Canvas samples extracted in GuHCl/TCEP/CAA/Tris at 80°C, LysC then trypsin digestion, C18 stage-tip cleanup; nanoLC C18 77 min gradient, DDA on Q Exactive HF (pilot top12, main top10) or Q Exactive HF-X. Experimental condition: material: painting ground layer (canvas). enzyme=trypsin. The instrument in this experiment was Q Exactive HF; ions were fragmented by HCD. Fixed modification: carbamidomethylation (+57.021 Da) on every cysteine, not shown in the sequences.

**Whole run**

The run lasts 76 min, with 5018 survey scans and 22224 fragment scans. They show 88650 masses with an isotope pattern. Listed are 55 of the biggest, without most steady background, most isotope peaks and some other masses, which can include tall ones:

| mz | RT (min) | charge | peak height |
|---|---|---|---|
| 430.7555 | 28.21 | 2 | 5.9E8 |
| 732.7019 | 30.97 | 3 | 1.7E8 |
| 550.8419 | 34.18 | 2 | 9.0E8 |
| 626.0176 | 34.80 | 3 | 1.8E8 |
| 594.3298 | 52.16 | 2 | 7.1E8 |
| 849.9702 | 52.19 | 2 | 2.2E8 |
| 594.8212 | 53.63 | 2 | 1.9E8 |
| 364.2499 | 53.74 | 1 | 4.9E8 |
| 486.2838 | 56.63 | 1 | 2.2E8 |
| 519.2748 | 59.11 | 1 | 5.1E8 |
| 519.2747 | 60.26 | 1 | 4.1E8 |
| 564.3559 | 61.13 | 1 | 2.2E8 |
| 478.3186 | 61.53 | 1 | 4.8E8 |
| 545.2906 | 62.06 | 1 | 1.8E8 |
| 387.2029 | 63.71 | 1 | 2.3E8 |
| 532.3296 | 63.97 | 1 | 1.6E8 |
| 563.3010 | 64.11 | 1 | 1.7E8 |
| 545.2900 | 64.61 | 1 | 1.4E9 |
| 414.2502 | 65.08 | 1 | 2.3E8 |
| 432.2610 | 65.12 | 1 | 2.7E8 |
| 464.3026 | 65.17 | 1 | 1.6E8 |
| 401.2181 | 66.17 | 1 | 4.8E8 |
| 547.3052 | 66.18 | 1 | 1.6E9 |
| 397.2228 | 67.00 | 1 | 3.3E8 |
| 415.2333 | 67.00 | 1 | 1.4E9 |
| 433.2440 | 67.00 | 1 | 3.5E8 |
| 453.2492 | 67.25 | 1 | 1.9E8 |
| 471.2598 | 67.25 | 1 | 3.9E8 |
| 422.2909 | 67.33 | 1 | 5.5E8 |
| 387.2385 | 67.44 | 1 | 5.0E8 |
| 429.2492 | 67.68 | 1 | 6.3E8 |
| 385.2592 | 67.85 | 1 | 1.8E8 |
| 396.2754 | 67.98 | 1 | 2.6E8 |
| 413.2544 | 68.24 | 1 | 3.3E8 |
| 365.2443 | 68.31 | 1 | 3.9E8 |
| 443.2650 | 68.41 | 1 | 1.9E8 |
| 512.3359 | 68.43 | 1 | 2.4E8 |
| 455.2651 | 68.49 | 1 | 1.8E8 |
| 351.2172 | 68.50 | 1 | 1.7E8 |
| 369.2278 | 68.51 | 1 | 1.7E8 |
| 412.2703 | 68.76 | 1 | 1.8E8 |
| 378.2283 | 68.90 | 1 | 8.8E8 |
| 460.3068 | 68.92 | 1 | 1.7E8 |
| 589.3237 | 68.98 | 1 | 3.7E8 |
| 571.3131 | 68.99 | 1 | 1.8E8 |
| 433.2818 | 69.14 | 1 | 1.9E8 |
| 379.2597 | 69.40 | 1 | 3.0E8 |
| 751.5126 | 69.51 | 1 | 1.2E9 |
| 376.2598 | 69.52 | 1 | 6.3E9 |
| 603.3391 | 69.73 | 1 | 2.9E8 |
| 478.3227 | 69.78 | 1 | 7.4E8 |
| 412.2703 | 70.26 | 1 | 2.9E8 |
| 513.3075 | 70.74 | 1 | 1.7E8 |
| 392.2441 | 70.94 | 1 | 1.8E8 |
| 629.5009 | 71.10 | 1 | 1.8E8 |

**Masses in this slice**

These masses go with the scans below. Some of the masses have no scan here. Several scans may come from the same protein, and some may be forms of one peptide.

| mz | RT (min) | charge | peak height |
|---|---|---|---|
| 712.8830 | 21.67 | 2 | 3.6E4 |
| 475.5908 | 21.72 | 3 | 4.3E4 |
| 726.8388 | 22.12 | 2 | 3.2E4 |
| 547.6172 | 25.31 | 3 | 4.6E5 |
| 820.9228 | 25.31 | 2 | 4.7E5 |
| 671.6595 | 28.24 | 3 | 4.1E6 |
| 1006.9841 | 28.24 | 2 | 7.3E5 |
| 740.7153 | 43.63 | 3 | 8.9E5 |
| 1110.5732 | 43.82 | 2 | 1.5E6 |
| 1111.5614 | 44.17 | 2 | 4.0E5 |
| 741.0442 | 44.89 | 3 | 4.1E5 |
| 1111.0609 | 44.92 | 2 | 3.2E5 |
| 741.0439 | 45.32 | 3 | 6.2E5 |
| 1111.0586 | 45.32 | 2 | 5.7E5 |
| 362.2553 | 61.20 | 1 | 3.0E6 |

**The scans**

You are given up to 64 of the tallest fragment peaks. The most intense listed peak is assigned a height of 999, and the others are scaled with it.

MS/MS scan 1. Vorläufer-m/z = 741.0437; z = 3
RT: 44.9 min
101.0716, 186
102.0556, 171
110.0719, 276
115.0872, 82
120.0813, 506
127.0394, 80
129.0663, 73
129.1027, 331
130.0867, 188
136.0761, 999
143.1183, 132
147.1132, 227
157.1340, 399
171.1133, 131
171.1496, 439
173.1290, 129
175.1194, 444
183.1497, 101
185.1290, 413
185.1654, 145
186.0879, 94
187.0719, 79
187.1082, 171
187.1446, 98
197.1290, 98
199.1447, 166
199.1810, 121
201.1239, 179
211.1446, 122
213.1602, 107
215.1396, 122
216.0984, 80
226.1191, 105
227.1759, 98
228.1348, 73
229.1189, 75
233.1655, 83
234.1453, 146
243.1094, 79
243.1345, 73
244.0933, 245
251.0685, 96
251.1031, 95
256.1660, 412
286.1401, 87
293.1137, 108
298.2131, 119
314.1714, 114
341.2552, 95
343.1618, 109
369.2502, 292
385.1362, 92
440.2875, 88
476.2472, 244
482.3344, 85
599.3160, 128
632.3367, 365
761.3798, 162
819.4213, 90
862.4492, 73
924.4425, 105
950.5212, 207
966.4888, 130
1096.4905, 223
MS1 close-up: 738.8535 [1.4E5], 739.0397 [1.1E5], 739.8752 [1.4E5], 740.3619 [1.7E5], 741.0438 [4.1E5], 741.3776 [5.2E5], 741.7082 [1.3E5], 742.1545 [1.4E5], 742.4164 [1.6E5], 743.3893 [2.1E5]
Peptide matches:
  AIALLATN[Deamidated]GGEIGDYEGVNQSK [high]
From: Alcohol dehydrogenase 4 (ADH4, A6ZTT5, Saccharomyces cerevisiae)
Peak annotations:
136.0761,Y immonium
185.1290,b2
256.1660,b3
157.1340,a2
632.3367,y6
129.1027,y1-H2O
369.2502,b4
244.0933,GGE internal
476.2472,y4
147.1132,y1
1096.4905,y10
130.0867,y1-NH3
101.0716,Q immonium
102.0556,E immonium
761.3798,y7
234.1453,y2
298.2131,IAL internal
924.4425,y8
341.2552,a4
286.1401,IGD internal
482.3344,b5

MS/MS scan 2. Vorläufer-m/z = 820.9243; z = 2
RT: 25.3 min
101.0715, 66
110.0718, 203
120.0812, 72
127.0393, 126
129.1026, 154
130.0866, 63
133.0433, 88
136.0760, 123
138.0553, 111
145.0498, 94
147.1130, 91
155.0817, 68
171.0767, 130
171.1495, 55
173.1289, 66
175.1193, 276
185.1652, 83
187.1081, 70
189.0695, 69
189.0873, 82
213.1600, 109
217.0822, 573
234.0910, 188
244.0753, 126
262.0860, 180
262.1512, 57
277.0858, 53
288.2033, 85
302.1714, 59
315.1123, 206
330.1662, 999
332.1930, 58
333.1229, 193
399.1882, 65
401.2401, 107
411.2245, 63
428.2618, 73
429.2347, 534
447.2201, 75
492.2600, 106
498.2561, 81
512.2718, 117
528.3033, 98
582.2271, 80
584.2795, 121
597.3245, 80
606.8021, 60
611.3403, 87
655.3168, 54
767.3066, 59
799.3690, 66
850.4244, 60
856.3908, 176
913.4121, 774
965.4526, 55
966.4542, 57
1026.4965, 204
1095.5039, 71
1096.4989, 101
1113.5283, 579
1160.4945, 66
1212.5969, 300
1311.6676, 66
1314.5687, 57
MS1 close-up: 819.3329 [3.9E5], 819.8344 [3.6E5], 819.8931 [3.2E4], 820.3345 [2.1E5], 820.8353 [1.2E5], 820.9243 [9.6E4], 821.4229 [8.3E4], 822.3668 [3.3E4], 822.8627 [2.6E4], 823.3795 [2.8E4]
Peptide matches:
  SEIVVSIGGGSAHDNAK [very high]
From: Alcohol dehydrogenase 4 (ADH4, A6ZTT5, Saccharomyces cerevisiae)
Peak annotations:
330.1662,b3
913.4121,y10
1113.5283,y12
217.0822,b2
429.2347,b4
1212.5969,y13
1026.4965,y11
110.0718,H immonium
856.3908,y9
129.1026,y1-H2O
584.2795,y5
213.1600,IV internal
401.2401,a4
1096.4989,y12-NH3
528.3033,b5
147.1130,y1
185.1652,IV-CO internal
189.0873,a2
597.3245,b6-H2O
447.2201,y4
187.1081,VS internal
1311.6676,y14
799.3690,y8
130.0866,y1-NH3
411.2245,b4-H2O
606.8021,y13^2+
302.1714,a3
332.1930,y3
655.3168,y6

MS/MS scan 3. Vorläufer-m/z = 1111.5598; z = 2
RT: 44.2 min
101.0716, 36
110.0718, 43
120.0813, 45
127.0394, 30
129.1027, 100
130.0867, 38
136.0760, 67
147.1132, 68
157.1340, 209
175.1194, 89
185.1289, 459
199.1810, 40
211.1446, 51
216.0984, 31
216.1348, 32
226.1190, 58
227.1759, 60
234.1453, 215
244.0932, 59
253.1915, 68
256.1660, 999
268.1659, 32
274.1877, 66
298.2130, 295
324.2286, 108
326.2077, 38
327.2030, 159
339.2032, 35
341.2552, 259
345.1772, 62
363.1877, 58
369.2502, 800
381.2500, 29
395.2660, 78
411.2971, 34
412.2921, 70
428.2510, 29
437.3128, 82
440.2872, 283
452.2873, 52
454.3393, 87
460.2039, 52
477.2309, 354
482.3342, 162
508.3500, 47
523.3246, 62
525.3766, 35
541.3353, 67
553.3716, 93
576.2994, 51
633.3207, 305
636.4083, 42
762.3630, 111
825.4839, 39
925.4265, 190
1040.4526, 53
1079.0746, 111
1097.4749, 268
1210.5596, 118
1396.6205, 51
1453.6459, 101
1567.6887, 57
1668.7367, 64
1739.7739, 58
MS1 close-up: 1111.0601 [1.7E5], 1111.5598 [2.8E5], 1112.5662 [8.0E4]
Peptide matches:
  AIALLATNGGEIGDYEGVNQ[Deamidated]SK selected as M+1 [high]
From: Alcohol dehydrogenase 4 (ADH4, A6ZTT5, Saccharomyces cerevisiae)
Peak annotations:
256.1660,b3
369.2502,b4
185.1289,b2
477.2309,y4
633.3207,y6
298.2130,IAL internal
1097.4749,y10
341.2552,a4
234.1453,y2
157.1340,a2
925.4265,y8
482.3342,b5
1210.5596,y11
762.3630,y7
1453.6459,y14
129.1027,y1-H2O
553.3716,b6
454.3393,a5
147.1132,y1
136.0760,Y immonium
1668.7367,y16
345.1772,y3-H2O
227.1759,LL internal
244.0932,NQ[Deamidated] internal
363.1877,y3
1739.7739,y17
1567.6887,y15
1040.4526,y9
460.2039,y4-NH3
1396.6205,y13
576.2994,y5
636.4083,b7-H2O
199.1810,LL-CO internal
825.4839,b9
130.0867,y1-NH3
525.3766,a6
411.2971,IALL internal
216.1348,y2-H2O
216.0984,TN internal

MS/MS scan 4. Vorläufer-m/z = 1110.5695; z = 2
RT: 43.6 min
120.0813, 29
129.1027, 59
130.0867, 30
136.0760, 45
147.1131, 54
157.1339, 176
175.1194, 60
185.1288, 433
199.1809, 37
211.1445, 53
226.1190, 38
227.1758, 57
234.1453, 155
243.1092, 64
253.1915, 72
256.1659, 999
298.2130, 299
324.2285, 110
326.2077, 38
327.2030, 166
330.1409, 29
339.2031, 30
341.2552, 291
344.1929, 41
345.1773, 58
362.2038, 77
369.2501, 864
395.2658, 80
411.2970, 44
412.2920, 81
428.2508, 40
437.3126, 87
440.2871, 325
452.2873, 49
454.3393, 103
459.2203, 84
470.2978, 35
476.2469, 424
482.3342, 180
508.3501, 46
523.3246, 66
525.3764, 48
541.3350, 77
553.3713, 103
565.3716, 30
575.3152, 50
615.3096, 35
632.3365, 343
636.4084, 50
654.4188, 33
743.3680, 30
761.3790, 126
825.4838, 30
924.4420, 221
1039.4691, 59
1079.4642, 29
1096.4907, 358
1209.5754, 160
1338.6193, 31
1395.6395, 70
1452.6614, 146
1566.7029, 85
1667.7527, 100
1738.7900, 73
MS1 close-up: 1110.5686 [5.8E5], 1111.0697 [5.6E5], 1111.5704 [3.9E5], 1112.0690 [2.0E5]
Against scan 1, this peptide measures about 0.98 Da lighter. Recurring here: that scan's b5, y1, y2, y4, y6, y7, y8 and y10.
Peptide matches:
  AIALLATNGGEIGDYEGVNQSK [very high]
From: Alcohol dehydrogenase 4 (ADH4, A6ZTT5, Saccharomyces cerevisiae)
Peak annotations:
256.1659,b3
369.2501,b4
185.1288,b2
476.2469,y4
1096.4907,y10
632.3365,y6
298.2130,IAL internal
341.2552,a4
924.4420,y8
482.3342,b5
157.1339,a2
1209.5754,y11
234.1453,y2
1452.6614,y14
761.3790,y7
454.3393,a5
553.3713,b6
1667.7527,y16
1566.7029,y15
459.2203,y4-NH3
362.2038,y3
1738.7900,y17
1395.6395,y13
243.1092,NQ internal
129.1027,y1-H2O
1039.4691,y9
345.1773,y3-NH3
227.1758,LL internal
147.1131,y1
636.4084,b7-H2O
575.3152,y5
525.3764,a6
136.0760,Y immonium
411.2970,IALL internal
344.1929,y3-H2O
199.1809,LL-CO internal
615.3096,y6-NH3
654.4188,b7
1338.6193,y12
130.0867,y1-NH3
825.4838,b9
743.3680,y7-H2O
330.1409,NQS internal
1079.4642,y10-NH3

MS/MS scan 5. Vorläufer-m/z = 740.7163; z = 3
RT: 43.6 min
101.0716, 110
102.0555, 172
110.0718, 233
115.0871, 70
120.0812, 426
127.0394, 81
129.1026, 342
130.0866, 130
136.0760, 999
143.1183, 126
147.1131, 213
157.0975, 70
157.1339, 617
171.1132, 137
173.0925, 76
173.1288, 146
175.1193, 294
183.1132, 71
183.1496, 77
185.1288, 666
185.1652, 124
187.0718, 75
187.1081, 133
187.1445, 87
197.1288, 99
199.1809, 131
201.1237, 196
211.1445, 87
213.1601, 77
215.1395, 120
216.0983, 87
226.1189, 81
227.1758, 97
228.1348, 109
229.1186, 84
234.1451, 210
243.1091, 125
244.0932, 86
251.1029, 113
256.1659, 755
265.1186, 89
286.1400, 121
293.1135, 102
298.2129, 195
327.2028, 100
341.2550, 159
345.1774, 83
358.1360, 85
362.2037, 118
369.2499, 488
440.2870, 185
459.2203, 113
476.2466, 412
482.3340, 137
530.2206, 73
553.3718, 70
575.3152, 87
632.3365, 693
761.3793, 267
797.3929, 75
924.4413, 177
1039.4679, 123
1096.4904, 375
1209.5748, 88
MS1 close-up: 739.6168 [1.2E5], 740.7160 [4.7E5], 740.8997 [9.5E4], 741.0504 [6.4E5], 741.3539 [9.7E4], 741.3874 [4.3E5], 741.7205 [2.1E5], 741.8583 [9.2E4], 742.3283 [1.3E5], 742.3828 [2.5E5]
Same neutral mass as scan 4, at another charge and at about the same time. Shared peaks include scan 4's y4, y5, y6, y7, y8, y9, y10 and y11.
Peptide matches:
  AIALLATNGGEIGDYEGVNQSK [very high]
From: Alcohol dehydrogenase 4 (ADH4, A6ZTT5, Saccharomyces cerevisiae)
Peak annotations:
136.0760,Y immonium
256.1659,b3
632.3365,y6
185.1288,b2
157.1339,a2
369.2499,b4
476.2466,y4
1096.4904,y10
129.1026,y1-H2O
761.3793,y7
147.1131,y1
234.1451,y2
298.2129,IAL internal
924.4413,y8
102.0555,E immonium
341.2550,a4
482.3340,b5
171.1132,IG internal
199.1809,LL-CO internal
130.0866,y1-NH3
143.1183,IG-CO internal
243.1091,NQ internal
1039.4679,y9
286.1400,IGD internal
362.2037,y3
459.2203,y4-NH3
101.0716,Q immonium
293.1135,YE internal
227.1758,LL internal
265.1186,YE-CO internal
1209.5748,y11
575.3152,y5
216.0983,TN internal
244.0932,GGE internal
358.1360,NGGE internal
345.1774,y3-NH3
173.0925,y3-NH3^2+
187.0718,GE internal
553.3718,b6
157.0975,GV internal

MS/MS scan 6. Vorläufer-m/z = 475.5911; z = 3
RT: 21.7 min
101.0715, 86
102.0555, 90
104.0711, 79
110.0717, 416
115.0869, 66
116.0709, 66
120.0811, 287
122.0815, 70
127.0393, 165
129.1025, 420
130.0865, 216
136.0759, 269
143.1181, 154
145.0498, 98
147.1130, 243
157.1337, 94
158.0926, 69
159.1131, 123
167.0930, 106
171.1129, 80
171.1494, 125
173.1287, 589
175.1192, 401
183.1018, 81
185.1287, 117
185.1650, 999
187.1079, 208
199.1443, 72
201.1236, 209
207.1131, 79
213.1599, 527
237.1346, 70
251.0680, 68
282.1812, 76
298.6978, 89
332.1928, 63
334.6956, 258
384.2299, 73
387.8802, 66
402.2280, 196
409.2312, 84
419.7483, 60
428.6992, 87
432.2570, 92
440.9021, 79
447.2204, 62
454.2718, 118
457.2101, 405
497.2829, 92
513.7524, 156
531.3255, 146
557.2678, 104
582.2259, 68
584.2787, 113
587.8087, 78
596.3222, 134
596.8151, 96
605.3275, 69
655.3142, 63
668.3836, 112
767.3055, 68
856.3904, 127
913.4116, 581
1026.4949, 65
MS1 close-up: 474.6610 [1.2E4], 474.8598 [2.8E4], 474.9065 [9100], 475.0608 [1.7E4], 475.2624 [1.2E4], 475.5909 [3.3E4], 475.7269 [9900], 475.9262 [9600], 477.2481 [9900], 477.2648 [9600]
Relative to scan 2, this peptide measures about 216.08 Da lighter. Recurring here: that scan's y1, y3, y4, y5, y6, y9, y10 and y11.
Peptide matches:
  IVVSIGGGSAHDNAK [very high]
From: Alcohol dehydrogenase 4 (ADH4, A6ZTT5, Saccharomyces cerevisiae)
Peak annotations:
185.1650,a2
913.4116,y10
213.1599,b2
129.1025,y1-H2O
110.0717,H immonium
457.2101,y10^2+
147.1130,y1
130.0865,y1-NH3
201.1236,y2-NH3
187.1079,VS internal
513.7524,y11^2+
143.1181,IG-CO internal
856.3904,y9
171.1494,VV-CO internal
159.1131,VS-CO internal
584.2787,y5
557.2678,y12^2+
428.6992,y9^2+
171.1129,IG internal
199.1443,VV internal
1026.4949,y11
655.3142,y6
332.1928,y3
447.2204,y4

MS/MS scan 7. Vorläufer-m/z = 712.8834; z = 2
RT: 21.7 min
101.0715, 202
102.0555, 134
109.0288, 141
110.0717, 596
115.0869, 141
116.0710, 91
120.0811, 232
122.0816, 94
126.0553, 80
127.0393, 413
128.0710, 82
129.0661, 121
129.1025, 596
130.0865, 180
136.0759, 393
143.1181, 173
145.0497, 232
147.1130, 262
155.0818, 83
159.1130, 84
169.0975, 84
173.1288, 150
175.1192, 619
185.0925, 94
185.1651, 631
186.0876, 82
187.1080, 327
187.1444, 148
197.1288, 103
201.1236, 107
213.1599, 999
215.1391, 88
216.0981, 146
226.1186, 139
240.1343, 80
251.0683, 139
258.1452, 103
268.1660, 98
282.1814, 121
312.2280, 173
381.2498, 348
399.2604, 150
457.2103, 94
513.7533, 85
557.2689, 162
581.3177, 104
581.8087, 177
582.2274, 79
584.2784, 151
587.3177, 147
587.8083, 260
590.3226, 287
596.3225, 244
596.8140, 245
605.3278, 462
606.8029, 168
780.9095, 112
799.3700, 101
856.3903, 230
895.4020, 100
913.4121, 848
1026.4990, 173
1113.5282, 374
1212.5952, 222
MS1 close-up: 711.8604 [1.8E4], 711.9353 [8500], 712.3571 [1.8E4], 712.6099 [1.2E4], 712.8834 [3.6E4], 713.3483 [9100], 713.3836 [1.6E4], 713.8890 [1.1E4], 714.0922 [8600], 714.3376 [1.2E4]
The same neutral mass as scan 6, in a different charge state and at about the same time. The peaks in common include scan 6's y1, y5, y9, y10, y10^2+, y11, y11^2+ and y12^2+.
Peptide matches:
  IVVSIGGGSAHDNAK [very high]
From: Alcohol dehydrogenase 4 (ADH4, A6ZTT5, Saccharomyces cerevisiae)
Peak annotations:
213.1599,b2
913.4121,y10
185.1651,a2
129.1025,y1-H2O
110.0717,H immonium
1113.5282,y12
381.2498,b4-H2O
187.1080,VS internal
147.1130,y1
856.3903,y9
1212.5952,y13
130.0865,y1-NH3
1026.4990,y11
312.2280,b3
606.8029,y13^2+
557.2689,y12^2+
584.2784,y5
399.2604,b4
216.0981,GSA internal
201.1236,y2-NH3
258.1452,SIG internal
799.3700,y8
895.4020,y10-H2O
457.2103,y10^2+
513.7533,y11^2+
159.1130,VS-CO internal
169.0975,VS-H2O internal
186.0876,NA internal
240.1343,SIG-H2O internal

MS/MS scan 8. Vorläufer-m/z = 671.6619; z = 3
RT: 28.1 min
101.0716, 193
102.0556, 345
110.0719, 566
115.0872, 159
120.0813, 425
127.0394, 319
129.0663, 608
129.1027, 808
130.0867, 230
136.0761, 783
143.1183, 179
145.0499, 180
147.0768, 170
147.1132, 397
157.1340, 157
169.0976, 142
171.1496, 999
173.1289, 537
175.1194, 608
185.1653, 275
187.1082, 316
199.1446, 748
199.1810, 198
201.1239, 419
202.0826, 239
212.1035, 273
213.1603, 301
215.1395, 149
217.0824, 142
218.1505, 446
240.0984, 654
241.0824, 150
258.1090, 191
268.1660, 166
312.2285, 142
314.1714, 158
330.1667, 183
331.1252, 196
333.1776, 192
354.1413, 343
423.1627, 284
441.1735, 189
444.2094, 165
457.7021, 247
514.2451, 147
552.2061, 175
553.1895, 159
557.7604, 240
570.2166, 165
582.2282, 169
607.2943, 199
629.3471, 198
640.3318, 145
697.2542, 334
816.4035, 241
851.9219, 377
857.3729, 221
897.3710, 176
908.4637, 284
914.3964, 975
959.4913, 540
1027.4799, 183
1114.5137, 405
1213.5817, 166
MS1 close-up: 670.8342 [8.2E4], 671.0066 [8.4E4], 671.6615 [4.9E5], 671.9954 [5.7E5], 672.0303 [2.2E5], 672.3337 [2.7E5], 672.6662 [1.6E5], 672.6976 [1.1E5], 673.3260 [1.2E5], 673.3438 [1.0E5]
Peptide matches:
  EQNSEIVVSIGGGSAHDN[Deamidated]AK [very high]
From: Alcohol dehydrogenase 4 (ADH4, A6ZTT5, Saccharomyces cerevisiae)
Peak annotations:
914.3964,y10
129.1027,y1-H2O
240.0984,b2-H2O
110.0719,H immonium
218.1505,y2
201.1239,y2-NH3
1114.5137,y12
147.1132,y1
102.0556,a1
354.1413,b3-H2O
457.7021,y10^2+
557.7604,y12^2+
202.0826,GGS internal
130.0867,y1-NH3
857.3729,y9
607.2943,y13^2+
331.1252,NSE internal
101.0716,Q immonium
333.1776,y3
258.1090,b2
441.1735,b4-H2O
1027.4799,y11
330.1667,SEI internal
897.3710,y10-NH3
570.2166,b5-H2O
444.2094,NSEI internal
241.0824,b2-NH3
514.2451,y11^2+
312.2285,IVV internal

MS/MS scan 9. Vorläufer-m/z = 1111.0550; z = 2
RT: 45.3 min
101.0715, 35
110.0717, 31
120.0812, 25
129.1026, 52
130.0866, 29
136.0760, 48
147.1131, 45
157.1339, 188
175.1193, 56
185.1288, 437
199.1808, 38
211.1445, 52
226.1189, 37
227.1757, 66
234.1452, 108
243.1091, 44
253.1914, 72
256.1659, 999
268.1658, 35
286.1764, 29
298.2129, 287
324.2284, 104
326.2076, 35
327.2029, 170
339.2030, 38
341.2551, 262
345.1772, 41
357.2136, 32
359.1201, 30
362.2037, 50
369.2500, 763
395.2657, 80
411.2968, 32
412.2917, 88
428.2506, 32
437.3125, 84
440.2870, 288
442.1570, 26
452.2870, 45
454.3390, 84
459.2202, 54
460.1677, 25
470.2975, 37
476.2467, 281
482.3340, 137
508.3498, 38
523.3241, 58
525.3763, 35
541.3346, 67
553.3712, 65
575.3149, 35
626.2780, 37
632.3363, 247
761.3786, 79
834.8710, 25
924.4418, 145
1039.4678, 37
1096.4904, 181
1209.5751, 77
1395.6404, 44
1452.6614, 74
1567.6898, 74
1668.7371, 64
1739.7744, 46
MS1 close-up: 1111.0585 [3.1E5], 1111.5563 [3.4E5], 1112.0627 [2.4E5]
Same neutral mass as scan 1, at another charge and at about the same time. Shared peaks include scan 1's b5, y1, y2, y4, y6, y7, y8 and y10.
Peptide matches:
  AIALLATN[Deamidated]GGEIGDYEGVNQSK [very high]
From: Alcohol dehydrogenase 4 (ADH4, A6ZTT5, Saccharomyces cerevisiae)
Peak annotations:
256.1659,b3
369.2500,b4
185.1288,b2
298.2129,IAL internal
476.2467,y4
341.2551,a4
632.3363,y6
157.1339,a2
1096.4904,y10
924.4418,y8
482.3340,b5
234.1452,y2
454.3390,a5
761.3786,y7
1209.5751,y11
1452.6614,y14
1567.6898,y15
227.1757,LL internal
553.3712,b6
1668.7371,y16
459.2202,y4-NH3
129.1026,y1-H2O
362.2037,y3
136.0760,Y immonium
1739.7744,y17
147.1131,y1
243.1091,NQ internal
1395.6404,y13
345.1772,y3-NH3
199.1808,LL-CO internal
1039.4678,y9
101.0715,Q immonium
268.1658,LAT-H2O internal
575.3149,y5
525.3763,a6
411.2968,IALL internal
359.1201,N[Deamidated]GGE internal
130.0866,y1-NH3
286.1764,LAT internal
834.8710,y16^2+

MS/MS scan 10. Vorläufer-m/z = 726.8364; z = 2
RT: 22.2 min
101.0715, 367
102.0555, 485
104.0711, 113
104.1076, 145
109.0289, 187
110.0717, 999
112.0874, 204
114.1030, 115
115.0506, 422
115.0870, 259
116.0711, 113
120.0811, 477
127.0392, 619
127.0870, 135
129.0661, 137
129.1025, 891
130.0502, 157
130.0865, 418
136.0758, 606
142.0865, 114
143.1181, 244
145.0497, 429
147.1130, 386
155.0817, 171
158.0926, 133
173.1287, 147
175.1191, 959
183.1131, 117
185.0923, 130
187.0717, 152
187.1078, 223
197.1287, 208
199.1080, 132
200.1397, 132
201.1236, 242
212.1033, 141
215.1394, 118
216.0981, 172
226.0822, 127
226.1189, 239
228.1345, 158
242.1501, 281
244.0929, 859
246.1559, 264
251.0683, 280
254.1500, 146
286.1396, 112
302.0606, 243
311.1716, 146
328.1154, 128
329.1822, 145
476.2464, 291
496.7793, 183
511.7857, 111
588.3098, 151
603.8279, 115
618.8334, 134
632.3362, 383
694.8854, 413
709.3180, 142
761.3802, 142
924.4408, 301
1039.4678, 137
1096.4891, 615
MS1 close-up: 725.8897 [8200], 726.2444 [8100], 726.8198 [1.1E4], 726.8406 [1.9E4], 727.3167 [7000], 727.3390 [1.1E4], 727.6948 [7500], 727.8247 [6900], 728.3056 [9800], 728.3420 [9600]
Compared with scan 4, the neutral mass is about 767.47 Da lighter. The peaks in common include that scan's y1, y4, y6, y7, y8, y9 and y10.
Peptide matches:
  GGEIGDYEGVNQSK [very high]
From: Alcohol dehydrogenase 4 (ADH4, A6ZTT5, Saccharomyces cerevisiae)
Peak annotations:
129.1025,y1-H2O
244.0929,b3
1096.4891,y10
136.0758,Y immonium
102.0555,E immonium
115.0506,b2
130.0865,y1-NH3
147.1130,y1
632.3362,y6
101.0715,Q immonium
924.4408,y8
476.2464,y4
216.0981,a3
761.3802,y7
1039.4678,y9
226.0822,b3-H2O
286.1396,IGD internal

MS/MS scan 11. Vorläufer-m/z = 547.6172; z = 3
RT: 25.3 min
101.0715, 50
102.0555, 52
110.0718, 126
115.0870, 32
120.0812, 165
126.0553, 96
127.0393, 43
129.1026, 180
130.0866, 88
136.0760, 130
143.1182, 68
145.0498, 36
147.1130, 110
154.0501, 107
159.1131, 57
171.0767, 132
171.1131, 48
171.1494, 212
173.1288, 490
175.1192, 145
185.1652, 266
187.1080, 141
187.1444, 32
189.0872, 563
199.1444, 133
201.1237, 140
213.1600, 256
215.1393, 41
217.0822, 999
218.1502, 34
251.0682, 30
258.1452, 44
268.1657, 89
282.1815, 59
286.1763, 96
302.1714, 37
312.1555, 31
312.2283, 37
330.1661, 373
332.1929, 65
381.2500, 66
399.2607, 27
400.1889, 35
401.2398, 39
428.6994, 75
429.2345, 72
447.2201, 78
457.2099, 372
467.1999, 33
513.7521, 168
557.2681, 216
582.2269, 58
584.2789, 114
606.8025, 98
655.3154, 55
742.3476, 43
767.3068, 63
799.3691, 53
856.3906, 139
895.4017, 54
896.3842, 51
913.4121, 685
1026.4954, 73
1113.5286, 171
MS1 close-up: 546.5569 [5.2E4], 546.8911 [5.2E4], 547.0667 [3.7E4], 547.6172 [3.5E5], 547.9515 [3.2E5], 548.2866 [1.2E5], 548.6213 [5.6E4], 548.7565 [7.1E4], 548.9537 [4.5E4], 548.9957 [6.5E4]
Same neutral mass as scan 2, in a different charge state and at about the same time. Recurring here: that scan's y5, y6, y8, y9, y10, y11, y12 and y13^2+.
Peptide matches:
  SEIVVSIGGGSAHDNAK [very high]
From: Alcohol dehydrogenase 4 (ADH4, A6ZTT5, Saccharomyces cerevisiae)
Peak annotations:
217.0822,b2
913.4121,y10
189.0872,a2
330.1661,b3
457.2099,y10^2+
185.1652,IV-CO internal
213.1600,IV internal
557.2681,y12^2+
171.1494,VV-CO internal
129.1026,y1-H2O
1113.5286,y12
513.7521,y11^2+
187.1080,VS internal
201.1237,y2-NH3
856.3906,y9
199.1444,VV internal
110.0718,H immonium
584.2789,y5
147.1130,y1
606.8025,y13^2+
286.1763,VVS internal
268.1657,VVS-H2O internal
130.0866,y1-NH3
447.2201,y4
428.6994,y9^2+
1026.4954,y11
429.2345,b4
143.1182,IG-CO internal
332.1929,y3
159.1131,VS-CO internal
655.3154,y6
895.4017,y10-H2O
799.3691,y8
102.0555,E immonium
896.3842,y10-NH3
171.1131,IG internal
258.1452,SIG internal
742.3476,y7
401.2398,a4
302.1714,a3
312.2283,IVV internal
400.1889,y8^2+
218.1502,y2
312.1555,b3-H2O
399.2607,IVVS internal

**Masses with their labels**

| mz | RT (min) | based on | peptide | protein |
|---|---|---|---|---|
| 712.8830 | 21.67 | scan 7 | IVVSIGGGSAHDNAK | ADH4 |
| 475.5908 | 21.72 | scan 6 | IVVSIGGGSAHDNAK | ADH4 |
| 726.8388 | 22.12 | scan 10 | GGEIGDYEGVNQSK | ADH4 |
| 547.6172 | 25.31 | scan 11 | SEIVVSIGGGSAHDNAK | ADH4 |
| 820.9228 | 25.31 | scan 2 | SEIVVSIGGGSAHDNAK | ADH4 |
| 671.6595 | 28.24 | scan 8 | EQNSEIVVSIGGGSAHDN[Deamidated]AK | ADH4 |
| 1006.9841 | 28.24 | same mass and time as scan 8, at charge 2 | EQNSEIVVSIGGGSAHDN[Deamidated]AK | ADH4 |
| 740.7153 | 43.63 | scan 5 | AIALLATNGGEIGDYEGVNQSK | ADH4 |
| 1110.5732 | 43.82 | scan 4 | AIALLATNGGEIGDYEGVNQSK | ADH4 |
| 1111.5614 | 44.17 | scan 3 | AIALLATNGGEIGDYEGVNQ[Deamidated]SK selected as M+1 | ADH4 |
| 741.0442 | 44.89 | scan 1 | AIALLATN[Deamidated]GGEIGDYEGVNQSK | ADH4 |
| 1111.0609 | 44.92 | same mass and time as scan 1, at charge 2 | AIALLATN[Deamidated]GGEIGDYEGVNQSK | ADH4 |
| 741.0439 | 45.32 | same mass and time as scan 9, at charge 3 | AIALLATN[Deamidated]GGEIGDYEGVNQSK | ADH4 |
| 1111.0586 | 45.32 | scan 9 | AIALLATN[Deamidated]GGEIGDYEGVNQSK | ADH4 |
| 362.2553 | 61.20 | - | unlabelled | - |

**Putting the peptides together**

- Scans 1, 2, 3, 4, 5, 6, 7, 8, 9, 10 and 11: 5 peptides of Alcohol dehydrogenase 4 (ADH4, A6ZTT5, Saccharomyces cerevisiae). These scans cover residues 87-128 of its 382 residues.